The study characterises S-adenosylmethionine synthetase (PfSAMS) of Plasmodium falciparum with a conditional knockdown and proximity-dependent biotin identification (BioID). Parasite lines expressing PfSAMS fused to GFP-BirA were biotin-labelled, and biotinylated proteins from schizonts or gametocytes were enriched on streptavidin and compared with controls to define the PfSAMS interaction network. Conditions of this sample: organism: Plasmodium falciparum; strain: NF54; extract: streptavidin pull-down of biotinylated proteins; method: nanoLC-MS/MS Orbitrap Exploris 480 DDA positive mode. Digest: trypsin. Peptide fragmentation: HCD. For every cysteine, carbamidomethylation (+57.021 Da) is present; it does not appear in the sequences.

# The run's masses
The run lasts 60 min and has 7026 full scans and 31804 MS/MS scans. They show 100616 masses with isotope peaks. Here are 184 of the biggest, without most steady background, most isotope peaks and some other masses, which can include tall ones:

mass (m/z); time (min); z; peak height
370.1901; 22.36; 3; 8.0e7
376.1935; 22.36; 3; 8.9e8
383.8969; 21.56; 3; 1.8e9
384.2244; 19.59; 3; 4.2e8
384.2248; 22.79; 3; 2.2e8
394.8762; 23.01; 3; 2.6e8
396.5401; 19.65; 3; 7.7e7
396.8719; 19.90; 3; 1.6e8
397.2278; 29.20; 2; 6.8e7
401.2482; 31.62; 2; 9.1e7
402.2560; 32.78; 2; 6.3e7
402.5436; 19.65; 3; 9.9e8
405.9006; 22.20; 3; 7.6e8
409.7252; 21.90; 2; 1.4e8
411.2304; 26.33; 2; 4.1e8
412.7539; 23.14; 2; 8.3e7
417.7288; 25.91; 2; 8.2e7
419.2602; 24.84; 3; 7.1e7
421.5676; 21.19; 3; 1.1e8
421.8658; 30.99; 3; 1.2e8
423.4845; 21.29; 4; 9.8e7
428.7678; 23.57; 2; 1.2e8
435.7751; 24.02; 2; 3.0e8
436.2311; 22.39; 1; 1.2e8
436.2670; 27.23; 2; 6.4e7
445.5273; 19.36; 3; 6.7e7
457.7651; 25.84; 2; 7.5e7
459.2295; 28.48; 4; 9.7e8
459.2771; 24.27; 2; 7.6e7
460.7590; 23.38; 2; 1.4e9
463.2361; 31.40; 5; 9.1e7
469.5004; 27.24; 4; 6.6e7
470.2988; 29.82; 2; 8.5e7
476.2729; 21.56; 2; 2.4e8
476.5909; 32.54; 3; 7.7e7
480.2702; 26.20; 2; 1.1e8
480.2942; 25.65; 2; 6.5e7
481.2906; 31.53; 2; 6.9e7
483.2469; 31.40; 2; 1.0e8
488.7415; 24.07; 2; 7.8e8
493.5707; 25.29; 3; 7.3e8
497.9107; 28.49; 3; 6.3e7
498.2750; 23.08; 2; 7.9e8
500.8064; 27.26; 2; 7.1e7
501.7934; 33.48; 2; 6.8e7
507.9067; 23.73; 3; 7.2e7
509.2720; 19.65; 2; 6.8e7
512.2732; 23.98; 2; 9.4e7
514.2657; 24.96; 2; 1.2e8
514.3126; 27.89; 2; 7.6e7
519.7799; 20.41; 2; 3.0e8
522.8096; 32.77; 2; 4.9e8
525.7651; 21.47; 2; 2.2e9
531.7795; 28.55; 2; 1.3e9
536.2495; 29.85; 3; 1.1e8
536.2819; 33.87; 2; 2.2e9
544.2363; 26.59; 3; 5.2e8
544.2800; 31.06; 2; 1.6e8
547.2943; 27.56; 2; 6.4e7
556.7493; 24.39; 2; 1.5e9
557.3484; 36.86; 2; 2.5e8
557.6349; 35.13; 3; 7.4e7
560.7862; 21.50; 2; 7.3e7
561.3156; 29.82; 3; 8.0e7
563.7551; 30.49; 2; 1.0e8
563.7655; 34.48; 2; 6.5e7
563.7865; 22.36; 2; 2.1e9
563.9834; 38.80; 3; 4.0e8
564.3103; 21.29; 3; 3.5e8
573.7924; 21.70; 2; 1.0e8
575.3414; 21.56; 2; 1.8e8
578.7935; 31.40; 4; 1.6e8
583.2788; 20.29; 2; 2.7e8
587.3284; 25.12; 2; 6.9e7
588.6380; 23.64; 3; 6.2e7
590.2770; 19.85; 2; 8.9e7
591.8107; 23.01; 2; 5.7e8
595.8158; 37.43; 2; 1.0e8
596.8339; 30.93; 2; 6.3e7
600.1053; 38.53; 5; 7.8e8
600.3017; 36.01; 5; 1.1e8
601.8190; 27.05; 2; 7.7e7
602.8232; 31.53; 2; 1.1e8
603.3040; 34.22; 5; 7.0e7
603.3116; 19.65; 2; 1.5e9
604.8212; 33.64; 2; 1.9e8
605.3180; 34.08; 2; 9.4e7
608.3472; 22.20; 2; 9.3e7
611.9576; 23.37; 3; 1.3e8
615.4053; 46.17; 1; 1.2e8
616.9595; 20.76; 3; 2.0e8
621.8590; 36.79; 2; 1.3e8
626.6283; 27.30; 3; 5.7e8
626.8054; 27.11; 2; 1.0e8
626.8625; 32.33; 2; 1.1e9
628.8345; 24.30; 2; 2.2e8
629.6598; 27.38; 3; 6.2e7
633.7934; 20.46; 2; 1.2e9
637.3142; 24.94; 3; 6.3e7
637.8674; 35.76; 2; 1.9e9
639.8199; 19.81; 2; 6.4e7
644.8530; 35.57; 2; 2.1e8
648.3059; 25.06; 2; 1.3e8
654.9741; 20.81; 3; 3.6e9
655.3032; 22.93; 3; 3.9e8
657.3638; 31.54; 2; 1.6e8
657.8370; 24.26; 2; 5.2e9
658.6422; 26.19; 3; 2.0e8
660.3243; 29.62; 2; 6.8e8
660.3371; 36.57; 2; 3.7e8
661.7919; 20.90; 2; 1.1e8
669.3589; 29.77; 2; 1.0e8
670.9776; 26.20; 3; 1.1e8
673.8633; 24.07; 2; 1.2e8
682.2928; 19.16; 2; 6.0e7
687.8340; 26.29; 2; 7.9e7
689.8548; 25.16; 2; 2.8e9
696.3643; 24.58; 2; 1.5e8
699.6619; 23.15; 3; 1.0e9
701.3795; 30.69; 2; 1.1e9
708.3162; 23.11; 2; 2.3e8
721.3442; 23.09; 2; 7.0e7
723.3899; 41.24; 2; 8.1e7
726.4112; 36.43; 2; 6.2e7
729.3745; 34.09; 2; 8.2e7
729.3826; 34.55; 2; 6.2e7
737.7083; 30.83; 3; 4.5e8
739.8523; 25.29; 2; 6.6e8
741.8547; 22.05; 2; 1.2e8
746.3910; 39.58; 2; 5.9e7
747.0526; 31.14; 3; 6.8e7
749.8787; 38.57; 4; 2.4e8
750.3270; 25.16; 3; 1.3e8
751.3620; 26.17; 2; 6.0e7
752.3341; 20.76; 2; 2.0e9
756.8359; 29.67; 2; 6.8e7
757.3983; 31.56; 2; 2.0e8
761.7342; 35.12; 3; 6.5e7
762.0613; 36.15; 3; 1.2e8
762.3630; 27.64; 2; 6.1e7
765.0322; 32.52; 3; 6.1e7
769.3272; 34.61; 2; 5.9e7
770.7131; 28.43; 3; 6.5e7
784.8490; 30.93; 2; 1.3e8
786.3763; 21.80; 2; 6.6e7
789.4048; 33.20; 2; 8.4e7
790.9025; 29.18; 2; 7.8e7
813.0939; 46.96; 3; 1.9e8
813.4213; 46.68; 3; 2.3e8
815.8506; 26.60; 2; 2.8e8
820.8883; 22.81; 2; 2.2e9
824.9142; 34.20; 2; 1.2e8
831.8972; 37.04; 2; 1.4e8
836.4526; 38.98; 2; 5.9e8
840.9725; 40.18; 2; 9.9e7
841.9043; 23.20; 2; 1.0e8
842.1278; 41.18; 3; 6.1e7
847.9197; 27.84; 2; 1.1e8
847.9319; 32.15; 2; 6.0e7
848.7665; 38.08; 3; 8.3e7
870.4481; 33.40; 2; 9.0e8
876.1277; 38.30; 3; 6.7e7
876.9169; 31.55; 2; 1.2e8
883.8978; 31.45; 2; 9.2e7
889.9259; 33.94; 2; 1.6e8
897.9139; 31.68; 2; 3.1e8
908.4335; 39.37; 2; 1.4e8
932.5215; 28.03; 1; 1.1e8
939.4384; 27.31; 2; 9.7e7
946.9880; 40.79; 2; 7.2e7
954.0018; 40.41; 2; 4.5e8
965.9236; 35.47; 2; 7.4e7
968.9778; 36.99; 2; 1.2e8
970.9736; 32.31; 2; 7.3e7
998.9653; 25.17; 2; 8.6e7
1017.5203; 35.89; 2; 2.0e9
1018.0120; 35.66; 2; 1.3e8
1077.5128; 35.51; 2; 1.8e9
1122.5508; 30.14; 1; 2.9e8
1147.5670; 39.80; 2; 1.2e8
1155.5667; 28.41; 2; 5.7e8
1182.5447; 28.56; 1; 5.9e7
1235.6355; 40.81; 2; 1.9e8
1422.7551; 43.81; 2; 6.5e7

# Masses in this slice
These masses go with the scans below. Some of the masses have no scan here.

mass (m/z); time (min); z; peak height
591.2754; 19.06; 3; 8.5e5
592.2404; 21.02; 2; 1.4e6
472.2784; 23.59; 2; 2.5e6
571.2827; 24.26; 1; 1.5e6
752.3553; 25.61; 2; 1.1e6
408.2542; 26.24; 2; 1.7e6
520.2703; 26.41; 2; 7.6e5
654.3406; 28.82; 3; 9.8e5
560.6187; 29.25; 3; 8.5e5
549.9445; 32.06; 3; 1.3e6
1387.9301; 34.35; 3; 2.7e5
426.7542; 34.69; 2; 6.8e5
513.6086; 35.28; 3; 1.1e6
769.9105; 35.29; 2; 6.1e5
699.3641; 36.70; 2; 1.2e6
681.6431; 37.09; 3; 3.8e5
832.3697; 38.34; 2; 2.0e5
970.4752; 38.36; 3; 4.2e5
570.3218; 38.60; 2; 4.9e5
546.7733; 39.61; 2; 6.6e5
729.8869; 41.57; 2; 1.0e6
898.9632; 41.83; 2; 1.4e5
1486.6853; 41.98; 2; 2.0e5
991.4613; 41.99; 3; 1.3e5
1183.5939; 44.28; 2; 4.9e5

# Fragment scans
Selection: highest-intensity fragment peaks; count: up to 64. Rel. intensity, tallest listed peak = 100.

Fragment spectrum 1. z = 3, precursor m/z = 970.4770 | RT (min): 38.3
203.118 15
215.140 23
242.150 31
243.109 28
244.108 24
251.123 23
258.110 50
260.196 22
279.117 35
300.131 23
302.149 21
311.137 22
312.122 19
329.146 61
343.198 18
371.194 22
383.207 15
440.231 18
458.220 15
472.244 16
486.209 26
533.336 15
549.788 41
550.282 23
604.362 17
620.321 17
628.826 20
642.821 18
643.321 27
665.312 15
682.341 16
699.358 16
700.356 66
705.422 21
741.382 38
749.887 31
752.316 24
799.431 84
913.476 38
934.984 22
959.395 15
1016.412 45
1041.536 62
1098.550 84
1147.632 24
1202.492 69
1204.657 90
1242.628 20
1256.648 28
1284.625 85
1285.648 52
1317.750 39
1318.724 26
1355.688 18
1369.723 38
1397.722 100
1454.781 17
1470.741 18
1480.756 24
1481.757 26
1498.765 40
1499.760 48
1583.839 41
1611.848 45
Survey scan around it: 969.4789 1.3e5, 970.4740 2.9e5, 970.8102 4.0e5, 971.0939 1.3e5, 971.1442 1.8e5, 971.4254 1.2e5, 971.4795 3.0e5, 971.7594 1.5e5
Matched peaks:
y2: 260.196
y5: 533.336
y6: 604.362
y7: 705.422
y11: 1147.632
y12: 1204.657
y13: 1317.750
b9: 959.395
b10: 1016.412
b11: 1202.492
y4-NH3^2: 215.140
b14-H2O^2: 752.316
Best match: HTDPSGNYSGWFATAIGTNNLTASSVLK 90%

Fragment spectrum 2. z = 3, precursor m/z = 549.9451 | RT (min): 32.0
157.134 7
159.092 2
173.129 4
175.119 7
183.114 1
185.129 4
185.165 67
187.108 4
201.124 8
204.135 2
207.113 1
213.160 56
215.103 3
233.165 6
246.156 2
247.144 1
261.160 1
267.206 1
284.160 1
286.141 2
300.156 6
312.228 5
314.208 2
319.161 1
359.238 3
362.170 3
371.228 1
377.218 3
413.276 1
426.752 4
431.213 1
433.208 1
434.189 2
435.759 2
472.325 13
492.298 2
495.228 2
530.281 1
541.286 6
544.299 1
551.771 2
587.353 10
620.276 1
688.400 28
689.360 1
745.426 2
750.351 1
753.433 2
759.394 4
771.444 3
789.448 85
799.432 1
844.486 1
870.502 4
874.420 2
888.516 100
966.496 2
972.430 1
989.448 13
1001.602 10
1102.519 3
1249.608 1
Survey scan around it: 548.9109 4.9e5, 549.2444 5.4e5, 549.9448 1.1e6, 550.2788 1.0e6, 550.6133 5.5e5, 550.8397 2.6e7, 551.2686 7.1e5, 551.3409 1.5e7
Matched peaks:
y1: 175.119
y5: 541.286
y7: 759.394
y8: 874.420
y9: 989.448
y9^2: 495.228
y10^2: 551.771
y11: 1249.608
b2: 185.129
b3: 300.156
y9-NH3: 972.430
a2: 157.134
Best match: LADVFIN(deam)DAFGTAHR 90%

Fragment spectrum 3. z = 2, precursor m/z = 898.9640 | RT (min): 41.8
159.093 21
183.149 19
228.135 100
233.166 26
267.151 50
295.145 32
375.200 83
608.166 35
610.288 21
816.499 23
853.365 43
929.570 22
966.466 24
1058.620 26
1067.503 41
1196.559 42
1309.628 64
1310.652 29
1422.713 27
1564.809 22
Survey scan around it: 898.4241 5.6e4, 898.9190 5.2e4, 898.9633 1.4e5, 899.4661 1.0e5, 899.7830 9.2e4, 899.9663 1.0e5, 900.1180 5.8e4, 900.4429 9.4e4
Matched peaks:
y5: 610.288
y7: 853.365
y8: 966.466
y9: 1067.503
y10: 1196.559
y11: 1309.628
y12: 1422.713
b2: 228.135
b3: 375.200
Best match: LNFILETLNENFSDK 99%

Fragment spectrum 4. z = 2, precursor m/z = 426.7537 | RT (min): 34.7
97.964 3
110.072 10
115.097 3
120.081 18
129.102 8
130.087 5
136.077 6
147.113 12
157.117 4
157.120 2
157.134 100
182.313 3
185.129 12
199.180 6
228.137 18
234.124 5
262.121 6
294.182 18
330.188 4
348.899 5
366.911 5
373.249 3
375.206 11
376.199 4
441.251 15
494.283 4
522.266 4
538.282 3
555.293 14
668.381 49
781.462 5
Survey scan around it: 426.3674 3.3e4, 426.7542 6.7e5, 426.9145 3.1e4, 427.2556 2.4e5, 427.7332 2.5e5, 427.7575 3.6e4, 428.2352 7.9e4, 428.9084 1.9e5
Matched peaks:
y1: 147.113
y2: 294.182
y3: 441.251
y4: 555.293
y5: 668.381
y6: 781.462
b2: 185.129
y1-H2O: 129.102
y1-NH3: 130.087
a2: 157.134
internal-IN: 228.137
internal-NF-CO: 234.124
internal-NF: 262.121
internal-INF: 375.206
imm(F): 120.081
Best match: AIINFFK 99%

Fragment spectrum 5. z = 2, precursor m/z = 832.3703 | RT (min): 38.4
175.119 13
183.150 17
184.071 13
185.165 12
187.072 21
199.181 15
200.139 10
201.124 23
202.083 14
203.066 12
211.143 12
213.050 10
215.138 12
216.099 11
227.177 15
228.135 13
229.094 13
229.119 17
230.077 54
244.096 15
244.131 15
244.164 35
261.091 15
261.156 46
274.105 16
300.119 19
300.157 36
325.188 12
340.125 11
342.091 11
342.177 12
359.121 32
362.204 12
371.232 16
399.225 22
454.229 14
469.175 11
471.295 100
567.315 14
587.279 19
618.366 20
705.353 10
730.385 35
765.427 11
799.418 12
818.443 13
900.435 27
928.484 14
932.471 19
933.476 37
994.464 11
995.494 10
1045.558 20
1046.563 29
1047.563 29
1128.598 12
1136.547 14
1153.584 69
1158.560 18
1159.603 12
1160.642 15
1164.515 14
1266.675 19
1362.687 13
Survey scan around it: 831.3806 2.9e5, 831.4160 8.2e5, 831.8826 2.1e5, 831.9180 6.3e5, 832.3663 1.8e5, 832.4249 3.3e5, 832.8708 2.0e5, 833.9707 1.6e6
Matched peaks:
y2: 261.156
y4: 471.295
y5: 618.366
y6: 765.427
y7: 928.484
y9: 1158.560
b2: 230.077
b3: 359.121
y2-NH3: 244.131
b2-NH3: 213.050
b3-NH3: 342.091
a2: 202.083
internal-PLN: 325.188
Best match: NDEFDDYFFPLNK 99%
Likely interfering peptide: EGLVIPLNEIYYNK (2+), giving b2 187.072, b3 300.157, b4 399.225, y4 587.279, y9 1153.584, y10 1266.675

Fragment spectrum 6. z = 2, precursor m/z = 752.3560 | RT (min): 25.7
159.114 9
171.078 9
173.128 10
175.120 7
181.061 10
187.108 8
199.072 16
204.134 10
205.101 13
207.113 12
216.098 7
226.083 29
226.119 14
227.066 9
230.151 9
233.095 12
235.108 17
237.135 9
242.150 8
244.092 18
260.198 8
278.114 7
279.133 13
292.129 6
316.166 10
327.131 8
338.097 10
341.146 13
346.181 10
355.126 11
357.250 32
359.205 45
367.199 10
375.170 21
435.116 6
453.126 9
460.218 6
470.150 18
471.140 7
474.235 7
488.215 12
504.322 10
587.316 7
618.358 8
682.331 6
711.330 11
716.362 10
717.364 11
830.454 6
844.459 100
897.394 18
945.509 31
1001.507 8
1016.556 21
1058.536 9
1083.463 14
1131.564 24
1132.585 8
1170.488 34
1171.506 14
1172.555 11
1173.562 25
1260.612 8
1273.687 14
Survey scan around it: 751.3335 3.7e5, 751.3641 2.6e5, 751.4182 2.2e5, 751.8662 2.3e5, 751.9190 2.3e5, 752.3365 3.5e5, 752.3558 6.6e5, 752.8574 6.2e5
Matched peaks:
y2: 260.198
y3: 357.250
y4: 504.322
y5: 618.358
y7: 844.459
y8: 945.509
y9: 1016.556
y10: 1131.564
y11: 1260.612
b2: 244.092
b2-H2O: 226.083
b2-NH3: 227.066
b3-H2O: 355.126
b4-H2O: 470.150
b4-NH3: 471.140
a2: 216.098
internal-PEN: 341.146
internal-PENF: 488.215
Best match: ENEDATPENFPIK 99%
Likely interfering peptide: FSVSGEGEGDATYGK (2+), giving y2 204.134, b2 235.108, y3 367.199, y7 711.330, y9 897.394, y11 1083.463, y12 1170.488

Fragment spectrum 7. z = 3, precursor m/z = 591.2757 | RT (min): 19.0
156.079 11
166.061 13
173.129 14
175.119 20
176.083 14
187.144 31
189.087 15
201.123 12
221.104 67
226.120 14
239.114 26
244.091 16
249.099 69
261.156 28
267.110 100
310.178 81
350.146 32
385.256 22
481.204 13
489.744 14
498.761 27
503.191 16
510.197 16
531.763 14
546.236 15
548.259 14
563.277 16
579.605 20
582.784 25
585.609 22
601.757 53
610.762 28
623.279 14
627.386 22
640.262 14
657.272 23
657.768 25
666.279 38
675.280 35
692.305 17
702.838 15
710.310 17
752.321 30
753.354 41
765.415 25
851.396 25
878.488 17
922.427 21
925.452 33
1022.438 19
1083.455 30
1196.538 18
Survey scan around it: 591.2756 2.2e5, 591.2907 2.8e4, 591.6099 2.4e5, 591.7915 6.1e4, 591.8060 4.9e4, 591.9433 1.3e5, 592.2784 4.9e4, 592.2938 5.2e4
Matched peaks:
y2: 310.178
y6: 765.415
y7: 925.452
y8^2: 531.763
y11^2: 702.838
y12^2: 753.354
y13^3: 548.259
b2: 267.110
b6: 710.310
b10^2: 610.762
b11^2: 675.280
b2-H2O: 249.099
b3-H2O: 350.146
b6-H2O: 692.305
b10-H2O^2: 601.757
b11-H2O^2: 666.279
a2: 239.114
parent-NH3^3: 585.609
internal-NE: 244.091
internal-CVNE: 503.191
Best match: EHTINDHCVNEIYK 99%

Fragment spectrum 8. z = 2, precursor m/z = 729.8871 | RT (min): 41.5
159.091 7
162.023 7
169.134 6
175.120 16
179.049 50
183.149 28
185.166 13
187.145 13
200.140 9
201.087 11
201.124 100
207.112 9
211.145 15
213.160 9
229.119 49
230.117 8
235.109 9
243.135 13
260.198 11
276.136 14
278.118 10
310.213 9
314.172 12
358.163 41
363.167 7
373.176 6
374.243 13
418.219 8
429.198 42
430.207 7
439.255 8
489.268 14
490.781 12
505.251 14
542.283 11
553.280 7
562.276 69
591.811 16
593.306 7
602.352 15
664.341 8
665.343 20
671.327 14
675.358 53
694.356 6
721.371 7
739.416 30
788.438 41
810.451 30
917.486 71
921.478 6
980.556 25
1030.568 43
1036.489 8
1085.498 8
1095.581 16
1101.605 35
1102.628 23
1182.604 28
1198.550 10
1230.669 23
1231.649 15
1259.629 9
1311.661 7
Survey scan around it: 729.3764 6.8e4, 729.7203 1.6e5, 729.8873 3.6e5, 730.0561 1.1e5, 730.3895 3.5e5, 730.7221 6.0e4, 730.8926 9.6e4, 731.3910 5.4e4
Matched peaks:
y1: 175.120
y3: 418.219
y4: 505.251
y5: 562.276
y6: 675.358
y7: 788.438
y8: 917.486
y9: 1030.568
y10: 1101.605
b2: 229.119
b3: 358.163
b4: 429.198
b5: 542.283
b6: 671.327
a2: 201.124
parent-NH3^2: 721.371
internal-EA: 201.087
internal-IE: 243.135
internal-IEA: 314.172
imm(W): 159.091
Best match: DIEALELIGSGWR 99%

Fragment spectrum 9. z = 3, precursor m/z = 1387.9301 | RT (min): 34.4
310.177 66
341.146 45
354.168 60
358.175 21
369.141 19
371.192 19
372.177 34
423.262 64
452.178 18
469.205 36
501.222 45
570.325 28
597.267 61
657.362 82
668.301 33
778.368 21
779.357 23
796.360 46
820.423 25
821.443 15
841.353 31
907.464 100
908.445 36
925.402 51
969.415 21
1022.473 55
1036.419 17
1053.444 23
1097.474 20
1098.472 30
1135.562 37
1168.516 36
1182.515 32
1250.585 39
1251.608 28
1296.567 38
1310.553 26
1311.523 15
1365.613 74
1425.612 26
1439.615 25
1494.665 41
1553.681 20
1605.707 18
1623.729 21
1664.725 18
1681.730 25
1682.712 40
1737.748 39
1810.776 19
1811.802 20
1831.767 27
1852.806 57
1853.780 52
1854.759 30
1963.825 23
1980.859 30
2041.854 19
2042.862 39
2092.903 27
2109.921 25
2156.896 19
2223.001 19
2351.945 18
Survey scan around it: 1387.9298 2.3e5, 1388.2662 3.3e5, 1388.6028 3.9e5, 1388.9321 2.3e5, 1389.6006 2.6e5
Matched peaks:
y2: 310.177
y3: 423.262
y4: 570.325
y5: 657.362
y6: 820.423
y7: 907.464
y8: 1022.473
y9: 1135.562
y10: 1250.585
y11: 1365.613
y12: 1494.665
y14: 1737.748
y15: 1852.806
y16: 1980.859
y18: 2223.001
b3: 372.177
b4: 501.222
b8: 841.353
b9: 969.415
b10: 1097.474
b11: 1168.516
b12: 1296.567
b13: 1425.612
b14: 1553.681
b15: 1682.712
b16: 1810.776
y13-NH3: 1605.707
y16-NH3: 1963.825
b3-H2O: 354.168
b15-H2O: 1664.725
internal-EPGG: 341.146
internal-QEL: 371.192
internal-PGGEQ: 469.205
internal-PGGEQQ: 597.267
Best match: EELEPGGEQQAQEQEQELEQDDQEDDLDSYSFLYK 99%

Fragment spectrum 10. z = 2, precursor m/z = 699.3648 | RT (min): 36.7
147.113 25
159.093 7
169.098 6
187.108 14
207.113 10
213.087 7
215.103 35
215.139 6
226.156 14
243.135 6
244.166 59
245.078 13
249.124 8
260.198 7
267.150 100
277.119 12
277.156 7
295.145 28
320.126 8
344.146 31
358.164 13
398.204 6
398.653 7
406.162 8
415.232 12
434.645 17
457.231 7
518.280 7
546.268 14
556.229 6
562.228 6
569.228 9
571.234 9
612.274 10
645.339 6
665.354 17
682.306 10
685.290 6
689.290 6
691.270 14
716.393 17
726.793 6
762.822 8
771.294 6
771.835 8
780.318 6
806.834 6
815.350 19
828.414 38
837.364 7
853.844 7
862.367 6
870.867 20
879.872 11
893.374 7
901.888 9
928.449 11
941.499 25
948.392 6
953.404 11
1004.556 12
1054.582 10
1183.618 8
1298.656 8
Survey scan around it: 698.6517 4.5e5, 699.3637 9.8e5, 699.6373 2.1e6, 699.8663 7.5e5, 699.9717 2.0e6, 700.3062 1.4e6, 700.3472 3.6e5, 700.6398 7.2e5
Matched peaks:
y1: 147.113
y2: 260.198
y4: 518.280
y5: 665.354
y6: 828.414
y7: 941.499
y8: 1054.582
y9: 1183.618
y10: 1298.656
b2: 215.103
b3: 344.146
b4: 457.231
a2: 187.108
internal-DEL: 358.164
internal-FEE: 406.162
internal-YFEE: 569.228
Best match: VDELLYFEEIK 99%

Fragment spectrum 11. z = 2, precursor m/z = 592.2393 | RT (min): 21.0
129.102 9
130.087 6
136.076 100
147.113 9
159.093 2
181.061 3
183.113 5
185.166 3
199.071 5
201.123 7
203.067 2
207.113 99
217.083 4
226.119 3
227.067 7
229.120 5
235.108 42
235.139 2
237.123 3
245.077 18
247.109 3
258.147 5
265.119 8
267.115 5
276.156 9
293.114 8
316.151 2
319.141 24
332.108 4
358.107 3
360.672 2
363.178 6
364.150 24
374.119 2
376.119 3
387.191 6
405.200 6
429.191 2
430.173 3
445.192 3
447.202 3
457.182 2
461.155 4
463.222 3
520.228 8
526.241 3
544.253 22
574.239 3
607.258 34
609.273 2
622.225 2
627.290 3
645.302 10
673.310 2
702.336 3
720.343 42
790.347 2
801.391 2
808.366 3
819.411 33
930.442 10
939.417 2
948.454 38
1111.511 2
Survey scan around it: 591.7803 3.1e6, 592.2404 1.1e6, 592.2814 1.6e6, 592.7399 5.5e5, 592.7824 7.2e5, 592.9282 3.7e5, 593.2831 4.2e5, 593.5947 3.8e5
Matched peaks:
y2: 319.141
y3: 447.202
y4: 544.253
y5: 645.302
y6: 808.366
y7: 939.417
b2: 245.077
b3: 376.119
y3-H2O: 429.191
y3-NH3: 430.173
y4-H2O: 526.241
y5-H2O: 627.290
y6-H2O: 790.347
b2-H2O: 227.067
b3-H2O: 358.107
b5-H2O: 622.225
a2: 217.083
internal-PQH: 363.178
imm(Y): 136.076
Best match: EDMYTPQHY 99%

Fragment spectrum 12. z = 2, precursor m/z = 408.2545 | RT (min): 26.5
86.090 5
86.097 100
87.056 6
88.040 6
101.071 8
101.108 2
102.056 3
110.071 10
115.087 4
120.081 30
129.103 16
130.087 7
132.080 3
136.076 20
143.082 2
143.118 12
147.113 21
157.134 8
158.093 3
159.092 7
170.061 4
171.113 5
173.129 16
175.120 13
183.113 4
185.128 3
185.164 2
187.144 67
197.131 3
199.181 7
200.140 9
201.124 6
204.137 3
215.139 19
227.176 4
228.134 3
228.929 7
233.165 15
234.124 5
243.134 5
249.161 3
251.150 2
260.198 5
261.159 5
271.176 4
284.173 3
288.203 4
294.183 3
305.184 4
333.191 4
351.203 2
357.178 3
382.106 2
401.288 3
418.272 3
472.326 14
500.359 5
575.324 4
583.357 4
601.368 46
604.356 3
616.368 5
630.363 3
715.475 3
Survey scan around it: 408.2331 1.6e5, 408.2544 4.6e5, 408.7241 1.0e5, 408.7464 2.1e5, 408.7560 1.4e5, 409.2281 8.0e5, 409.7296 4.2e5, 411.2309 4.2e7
Matched peaks:
y1: 175.120
y2: 288.203
y3: 401.288
y4: 472.326
y5: 601.368
b2: 215.139
y1-NH3: 158.093
y2-NH3: 271.176
y5-H2O: 583.357
b2-H2O: 197.131
a2: 187.144
internal-AI-CO: 157.134
internal-AI: 185.128
internal-II-CO: 199.181
internal-II: 227.176
internal-LE: 243.134
imm(L/I): 86.097
imm(E): 102.056
Best match: TLEAIIR 98%

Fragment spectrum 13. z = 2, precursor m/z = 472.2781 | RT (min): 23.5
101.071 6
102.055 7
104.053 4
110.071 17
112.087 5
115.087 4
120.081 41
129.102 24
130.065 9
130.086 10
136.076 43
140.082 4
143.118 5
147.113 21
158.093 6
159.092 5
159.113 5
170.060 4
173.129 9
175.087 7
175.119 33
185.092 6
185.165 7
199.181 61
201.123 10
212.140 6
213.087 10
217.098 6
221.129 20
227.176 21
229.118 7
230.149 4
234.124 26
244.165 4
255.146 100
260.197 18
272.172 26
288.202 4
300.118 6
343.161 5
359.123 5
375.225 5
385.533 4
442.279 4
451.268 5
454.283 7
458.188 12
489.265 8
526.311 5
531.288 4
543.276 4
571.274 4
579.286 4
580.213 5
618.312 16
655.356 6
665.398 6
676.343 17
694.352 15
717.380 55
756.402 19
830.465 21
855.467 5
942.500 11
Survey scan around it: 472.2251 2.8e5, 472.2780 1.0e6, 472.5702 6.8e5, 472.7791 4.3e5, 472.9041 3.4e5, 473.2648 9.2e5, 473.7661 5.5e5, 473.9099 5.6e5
Matched peaks:
y1: 147.113
y2: 260.197
y3: 375.225
y4: 489.265
y5: 618.312
y6: 717.380
y7: 830.465
b2: 227.176
y1-H2O: 129.102
y1-NH3: 130.086
a2: 199.181
internal-VEN: 343.161
internal-END: 359.123
internal-VEND: 458.188
imm(E): 102.055
Best match: ILVENDLK 99%
Likely interfering peptide: NFPDSVTETHLR (3+), giving y1 175.119, y2 288.202, y4 526.311, y5 655.356, y6 756.402, y7 855.467, y8 942.500

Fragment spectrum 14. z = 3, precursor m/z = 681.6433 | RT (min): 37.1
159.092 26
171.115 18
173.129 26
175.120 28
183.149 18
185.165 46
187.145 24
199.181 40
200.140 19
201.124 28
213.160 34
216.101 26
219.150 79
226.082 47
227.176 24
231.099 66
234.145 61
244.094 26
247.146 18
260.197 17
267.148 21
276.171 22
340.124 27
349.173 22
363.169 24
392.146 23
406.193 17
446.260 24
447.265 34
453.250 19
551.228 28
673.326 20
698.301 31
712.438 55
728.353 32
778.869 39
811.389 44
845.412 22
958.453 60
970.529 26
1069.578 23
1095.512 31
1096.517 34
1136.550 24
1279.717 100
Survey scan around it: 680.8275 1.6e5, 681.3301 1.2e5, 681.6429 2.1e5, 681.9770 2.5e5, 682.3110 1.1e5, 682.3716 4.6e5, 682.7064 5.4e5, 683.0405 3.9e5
Matched peaks:
y2: 234.145
y3: 349.173
y5: 551.228
y6: 698.301
y7: 811.389
y7^2: 406.193
y8: 958.453
y9: 1095.512
y12^2: 728.353
y13^2: 778.869
b2: 244.094
b2-H2O: 226.082
b3-H2O: 340.124
a2: 216.101
internal-TNF: 363.169
y9 13C: 1096.517
Best match: ENNETNFVHFLFSDDSK 99%

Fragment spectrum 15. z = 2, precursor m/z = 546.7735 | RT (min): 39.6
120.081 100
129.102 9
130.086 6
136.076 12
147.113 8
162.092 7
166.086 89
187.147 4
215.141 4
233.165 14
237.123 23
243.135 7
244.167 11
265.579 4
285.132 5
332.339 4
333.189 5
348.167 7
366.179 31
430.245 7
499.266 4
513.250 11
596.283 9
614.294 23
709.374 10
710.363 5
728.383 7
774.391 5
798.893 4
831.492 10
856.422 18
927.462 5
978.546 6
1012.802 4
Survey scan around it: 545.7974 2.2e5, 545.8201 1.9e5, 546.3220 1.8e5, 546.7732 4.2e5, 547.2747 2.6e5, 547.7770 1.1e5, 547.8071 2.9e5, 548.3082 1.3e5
Matched peaks:
y1: 166.086
y2: 237.123
b3: 366.179
b4: 513.250
b5: 614.294
b7: 856.422
b8: 927.462
b3-H2O: 348.167
b5-H2O: 596.283
b6-H2O: 709.374
internal-TL: 215.141
internal-LE: 243.135
internal-IHFT: 499.266
imm(F): 120.081
Best match: DIHFTLEAF 99%

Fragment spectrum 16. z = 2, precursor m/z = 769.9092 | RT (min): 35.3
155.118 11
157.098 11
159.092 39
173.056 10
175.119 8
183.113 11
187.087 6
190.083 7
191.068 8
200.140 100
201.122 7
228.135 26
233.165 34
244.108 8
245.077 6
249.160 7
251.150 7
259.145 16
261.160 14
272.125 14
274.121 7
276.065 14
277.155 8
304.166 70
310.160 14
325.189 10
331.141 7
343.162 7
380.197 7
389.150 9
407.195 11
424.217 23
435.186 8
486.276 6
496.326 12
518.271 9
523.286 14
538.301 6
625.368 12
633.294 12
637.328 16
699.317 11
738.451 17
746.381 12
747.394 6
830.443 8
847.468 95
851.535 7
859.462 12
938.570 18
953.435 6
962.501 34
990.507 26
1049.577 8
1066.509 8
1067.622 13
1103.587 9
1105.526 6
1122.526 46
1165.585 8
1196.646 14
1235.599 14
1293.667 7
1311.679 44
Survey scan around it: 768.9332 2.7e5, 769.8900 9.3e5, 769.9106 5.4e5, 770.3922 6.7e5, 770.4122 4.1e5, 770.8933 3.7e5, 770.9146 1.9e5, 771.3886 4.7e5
Matched peaks:
y4: 496.326
y5: 625.368
y6: 738.451
y7: 851.535
y8: 938.570
y9: 1067.622
y10: 1196.646
y11: 1311.679
b2: 228.135
b3: 343.162
y11-H2O: 1293.667
a2: 200.140
internal-LEH: 380.197
Best match: NIDEESILEHLVK 99%
Likely interfering peptide: GVFLCDPLNVNYK (2+), giving b2 157.098, b3 304.166, y3 424.217, y4 523.286, y5 637.328, y7 847.468, y8 962.501, y9 1122.526

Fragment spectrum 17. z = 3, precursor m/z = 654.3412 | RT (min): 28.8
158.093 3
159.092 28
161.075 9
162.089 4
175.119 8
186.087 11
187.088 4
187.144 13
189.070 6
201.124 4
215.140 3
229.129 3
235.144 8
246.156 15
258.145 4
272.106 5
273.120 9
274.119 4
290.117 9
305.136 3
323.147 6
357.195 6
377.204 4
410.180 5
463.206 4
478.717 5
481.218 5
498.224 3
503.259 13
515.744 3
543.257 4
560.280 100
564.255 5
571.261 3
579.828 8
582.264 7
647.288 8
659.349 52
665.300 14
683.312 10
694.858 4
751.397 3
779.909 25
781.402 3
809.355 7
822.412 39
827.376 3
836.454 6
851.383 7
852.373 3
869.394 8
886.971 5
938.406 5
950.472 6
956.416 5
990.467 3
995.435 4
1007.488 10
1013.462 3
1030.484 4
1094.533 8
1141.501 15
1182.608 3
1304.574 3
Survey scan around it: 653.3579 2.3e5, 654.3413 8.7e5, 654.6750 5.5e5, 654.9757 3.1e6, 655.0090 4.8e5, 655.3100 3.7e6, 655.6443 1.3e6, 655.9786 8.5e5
Matched peaks:
y3: 377.204
y10^2: 579.828
y12^2: 694.858
y13^2: 751.397
y14^2: 779.909
y15^2: 836.454
y16^2: 886.971
b2: 189.070
b3: 290.117
y2-H2O: 258.145
b3-H2O: 272.106
a2: 161.075
Best match: GMTIGIDDVRPSQTLTEK 90%
Likely interfering peptide: NAHSATTWSGQYVGGAEAR (3+), giving y1 175.119, b2 186.087, y2 246.156, b3 323.147, b4 410.180, b5 481.218, y5 503.259, y6 560.280, b6 582.264, y7 659.349, b7 683.312, y8 822.412, b8 869.394, y9 950.472, y10 1007.488, b11 1141.501, b12 1304.574

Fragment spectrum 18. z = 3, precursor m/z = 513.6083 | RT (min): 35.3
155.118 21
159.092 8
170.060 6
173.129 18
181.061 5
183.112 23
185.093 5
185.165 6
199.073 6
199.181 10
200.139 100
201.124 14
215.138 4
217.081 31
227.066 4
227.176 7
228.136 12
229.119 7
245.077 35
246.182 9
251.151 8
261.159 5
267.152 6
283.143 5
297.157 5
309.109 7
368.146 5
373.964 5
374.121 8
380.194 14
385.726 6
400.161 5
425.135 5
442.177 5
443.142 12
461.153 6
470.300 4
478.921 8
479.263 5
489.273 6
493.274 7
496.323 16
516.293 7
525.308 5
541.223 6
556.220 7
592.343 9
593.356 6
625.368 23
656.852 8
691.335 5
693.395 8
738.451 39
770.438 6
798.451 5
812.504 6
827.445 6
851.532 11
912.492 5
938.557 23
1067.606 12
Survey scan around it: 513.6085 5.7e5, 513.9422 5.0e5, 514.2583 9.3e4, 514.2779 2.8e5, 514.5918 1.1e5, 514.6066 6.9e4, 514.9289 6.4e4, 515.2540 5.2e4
The same neutral mass as scan 16, at another charge and at about the same time. The peaks in common include scan 16's b2, y4, y5, y6, y7, y8 and y9.
Matched peaks:
y2: 246.182
y4: 496.323
y5: 625.368
y6: 738.451
y7: 851.532
y8: 938.557
y9: 1067.606
b2: 228.136
y9-H2O^2: 525.308
a2: 200.139
internal-DEE: 374.121
internal-LEH: 380.194
internal-DEES: 461.153
internal-EHLV: 479.263
internal-ILEH: 493.274
Best match: NIDEESILEHLVK 99%

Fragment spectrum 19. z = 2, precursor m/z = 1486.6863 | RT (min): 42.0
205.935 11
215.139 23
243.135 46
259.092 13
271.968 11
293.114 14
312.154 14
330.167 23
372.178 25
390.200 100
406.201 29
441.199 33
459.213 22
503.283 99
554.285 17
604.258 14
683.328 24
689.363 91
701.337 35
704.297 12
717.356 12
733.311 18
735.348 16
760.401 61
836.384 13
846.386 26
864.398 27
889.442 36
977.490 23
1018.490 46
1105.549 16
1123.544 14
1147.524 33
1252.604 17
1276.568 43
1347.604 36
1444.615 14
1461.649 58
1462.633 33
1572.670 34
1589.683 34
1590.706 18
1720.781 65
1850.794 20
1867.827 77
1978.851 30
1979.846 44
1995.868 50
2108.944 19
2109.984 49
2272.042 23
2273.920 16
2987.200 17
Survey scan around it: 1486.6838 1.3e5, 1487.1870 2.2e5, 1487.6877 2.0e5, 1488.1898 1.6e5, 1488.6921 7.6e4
Matched peaks:
y3: 390.200
y4: 503.283
y5: 689.363
y6: 760.401
y7: 889.442
y8: 1018.490
y9: 1147.524
y10: 1276.568
y11: 1347.604
y12: 1461.649
y13: 1589.683
y14: 1720.781
y15: 1867.827
y16: 1995.868
y17: 2108.944
y18: 2272.042
b2: 243.135
b3: 372.178
b4: 459.213
b6: 701.337
b7: 864.398
b8: 977.490
b9: 1105.549
b10: 1252.604
y12-NH3: 1444.615
y13-NH3: 1572.670
y15-NH3: 1850.794
y16-NH3: 1978.851
b4-H2O: 441.199
b5-H2O: 554.285
b6-H2O: 683.328
b7-H2O: 846.386
a2: 215.139
internal-EE: 259.092
internal-EY: 293.114
internal-ESL-H2O: 312.154
internal-ESL: 330.167
internal-LEY: 406.201
y16-NH3 13C: 1979.846
Best match: LEESLEYLQFMQNAEEEEAWINEK 99%

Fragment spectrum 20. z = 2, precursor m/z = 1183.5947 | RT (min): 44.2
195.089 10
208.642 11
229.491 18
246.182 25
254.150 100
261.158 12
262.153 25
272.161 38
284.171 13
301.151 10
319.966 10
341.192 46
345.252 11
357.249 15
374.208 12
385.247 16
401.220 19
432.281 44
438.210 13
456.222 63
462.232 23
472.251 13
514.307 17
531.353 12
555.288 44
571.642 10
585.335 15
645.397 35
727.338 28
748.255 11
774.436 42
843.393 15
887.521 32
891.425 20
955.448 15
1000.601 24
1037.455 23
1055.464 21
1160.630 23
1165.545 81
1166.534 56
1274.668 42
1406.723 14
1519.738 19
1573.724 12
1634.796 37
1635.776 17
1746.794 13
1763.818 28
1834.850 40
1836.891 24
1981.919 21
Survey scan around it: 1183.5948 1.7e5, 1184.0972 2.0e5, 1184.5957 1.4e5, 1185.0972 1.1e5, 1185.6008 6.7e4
Matched peaks:
y2: 246.182
y3: 345.252
y4: 432.281
y5: 531.353
y6: 645.397
y7: 774.436
y8: 887.521
y9: 1000.601
y10: 1160.630
y11: 1274.668
y13: 1519.738
y14: 1634.796
y15: 1763.818
y16: 1834.850
y17: 1981.919
b3: 272.161
b4: 385.247
y15-NH3: 1746.794
b3-H2O: 254.150
b5-H2O: 514.307
b6-H2O: 585.335
a4: 357.249
internal-LF: 261.158
internal-NVS: 301.151
Best match: GTLLFAEDNMNCLLENVSVVK 99%

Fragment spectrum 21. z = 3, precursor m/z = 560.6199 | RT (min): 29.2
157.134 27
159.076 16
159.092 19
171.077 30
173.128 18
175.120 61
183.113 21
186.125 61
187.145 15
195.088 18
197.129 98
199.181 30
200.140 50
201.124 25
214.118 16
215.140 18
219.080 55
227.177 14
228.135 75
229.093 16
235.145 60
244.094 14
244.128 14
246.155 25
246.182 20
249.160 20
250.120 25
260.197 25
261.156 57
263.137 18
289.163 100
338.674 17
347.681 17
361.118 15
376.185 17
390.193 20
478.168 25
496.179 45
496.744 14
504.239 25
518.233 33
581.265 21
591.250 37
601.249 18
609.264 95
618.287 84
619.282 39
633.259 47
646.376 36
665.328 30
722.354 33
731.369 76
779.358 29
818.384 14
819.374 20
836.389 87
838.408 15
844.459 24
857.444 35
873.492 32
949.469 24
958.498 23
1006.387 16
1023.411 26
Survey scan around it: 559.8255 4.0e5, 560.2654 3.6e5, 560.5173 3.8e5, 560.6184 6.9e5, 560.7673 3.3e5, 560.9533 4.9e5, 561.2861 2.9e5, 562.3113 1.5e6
Matched peaks:
y2: 261.156
y3: 390.193
y4: 504.239
y5: 618.287
y6: 731.369
y7: 844.459
y8: 958.498
b4: 496.179
b5: 609.264
b6: 722.354
b7: 836.389
b8: 949.469
y2-NH3: 244.128
y5-NH3: 601.249
b4-H2O: 478.168
b5-H2O: 591.250
b7-H2O: 818.384
b7-NH3: 819.374
a5: 581.265
Best match: EDHNLINILNNENK 99%

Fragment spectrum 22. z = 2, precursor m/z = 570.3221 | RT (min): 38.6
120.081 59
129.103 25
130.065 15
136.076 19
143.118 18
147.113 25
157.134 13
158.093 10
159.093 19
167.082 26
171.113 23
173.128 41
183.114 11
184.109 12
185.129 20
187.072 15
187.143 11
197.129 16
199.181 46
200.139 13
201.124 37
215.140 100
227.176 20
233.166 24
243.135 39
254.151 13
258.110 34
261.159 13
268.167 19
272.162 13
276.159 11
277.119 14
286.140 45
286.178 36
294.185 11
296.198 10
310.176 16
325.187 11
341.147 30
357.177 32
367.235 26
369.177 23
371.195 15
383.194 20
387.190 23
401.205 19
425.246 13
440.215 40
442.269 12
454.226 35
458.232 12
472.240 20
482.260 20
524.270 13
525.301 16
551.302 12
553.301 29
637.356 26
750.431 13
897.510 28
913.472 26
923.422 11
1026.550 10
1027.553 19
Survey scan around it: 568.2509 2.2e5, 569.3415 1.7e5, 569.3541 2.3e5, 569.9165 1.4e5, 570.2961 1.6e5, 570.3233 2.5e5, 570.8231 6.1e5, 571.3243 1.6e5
Matched peaks:
y1: 147.113
y2: 276.159
y4: 524.270
y5: 637.356
y6: 750.431
y7: 897.510
y8: 1026.550
b2: 243.135
y1-H2O: 129.103
y5-H2O^2: 310.176
a2: 215.140
imm(F): 120.081
Best match: IEFILTFEK 99%

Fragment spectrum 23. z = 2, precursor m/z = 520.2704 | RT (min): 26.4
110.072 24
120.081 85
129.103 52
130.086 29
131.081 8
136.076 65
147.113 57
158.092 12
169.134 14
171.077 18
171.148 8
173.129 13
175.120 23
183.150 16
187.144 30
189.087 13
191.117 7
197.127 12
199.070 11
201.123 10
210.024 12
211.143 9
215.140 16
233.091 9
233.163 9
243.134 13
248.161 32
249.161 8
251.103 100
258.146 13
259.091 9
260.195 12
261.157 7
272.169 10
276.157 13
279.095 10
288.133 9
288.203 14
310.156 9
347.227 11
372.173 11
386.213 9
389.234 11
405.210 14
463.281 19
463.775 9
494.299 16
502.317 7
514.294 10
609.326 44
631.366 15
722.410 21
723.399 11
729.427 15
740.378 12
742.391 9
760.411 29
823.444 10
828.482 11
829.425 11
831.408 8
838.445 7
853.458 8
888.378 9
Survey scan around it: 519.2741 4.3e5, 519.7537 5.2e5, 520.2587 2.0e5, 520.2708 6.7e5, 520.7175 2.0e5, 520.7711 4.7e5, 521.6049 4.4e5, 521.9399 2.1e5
Matched peaks:
y1: 147.113
y2: 248.161
y3: 347.227
y4: 494.299
y5: 609.326
y6: 722.410
y1-H2O: 129.103
y1-NH3: 130.086
b2-H2O: 199.070
a2: 189.087
imm(F): 120.081
Best match: ESTLDFVTK 99%

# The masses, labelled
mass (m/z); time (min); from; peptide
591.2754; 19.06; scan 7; EHTINDHCVNEIYK
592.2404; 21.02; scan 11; EDMYTPQHY
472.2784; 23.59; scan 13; ILVENDLK
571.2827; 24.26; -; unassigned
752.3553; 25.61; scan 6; ENEDATPENFPIK
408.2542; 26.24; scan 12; TLEAIIR
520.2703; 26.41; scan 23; ESTLDFVTK
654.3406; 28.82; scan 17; GMTIGIDDVRPSQTLTEK
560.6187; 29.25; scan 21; EDHNLINILNNENK
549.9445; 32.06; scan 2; LADVFIN(deam)DAFGTAHR
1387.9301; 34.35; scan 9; EELEPGGEQQAQEQEQELEQDDQEDDLDSYSFLYK
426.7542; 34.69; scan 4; AIINFFK
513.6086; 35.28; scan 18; NIDEESILEHLVK
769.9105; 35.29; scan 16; NIDEESILEHLVK
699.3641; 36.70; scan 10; VDELLYFEEIK
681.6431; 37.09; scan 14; ENNETNFVHFLFSDDSK
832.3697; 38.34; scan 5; NDEFDDYFFPLNK
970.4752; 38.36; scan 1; HTDPSGNYSGWFATAIGTNNLTASSVLK
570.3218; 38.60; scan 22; IEFILTFEK
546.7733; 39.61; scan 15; DIHFTLEAF
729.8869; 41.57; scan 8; DIEALELIGSGWR
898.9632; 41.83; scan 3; LNFILETLNENFSDK
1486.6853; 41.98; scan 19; LEESLEYLQFMQNAEEEEAWINEK
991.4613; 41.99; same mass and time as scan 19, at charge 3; LEESLEYLQFMQNAEEEEAWINEK
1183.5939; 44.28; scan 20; GTLLFAEDNMNCLLENVSVVK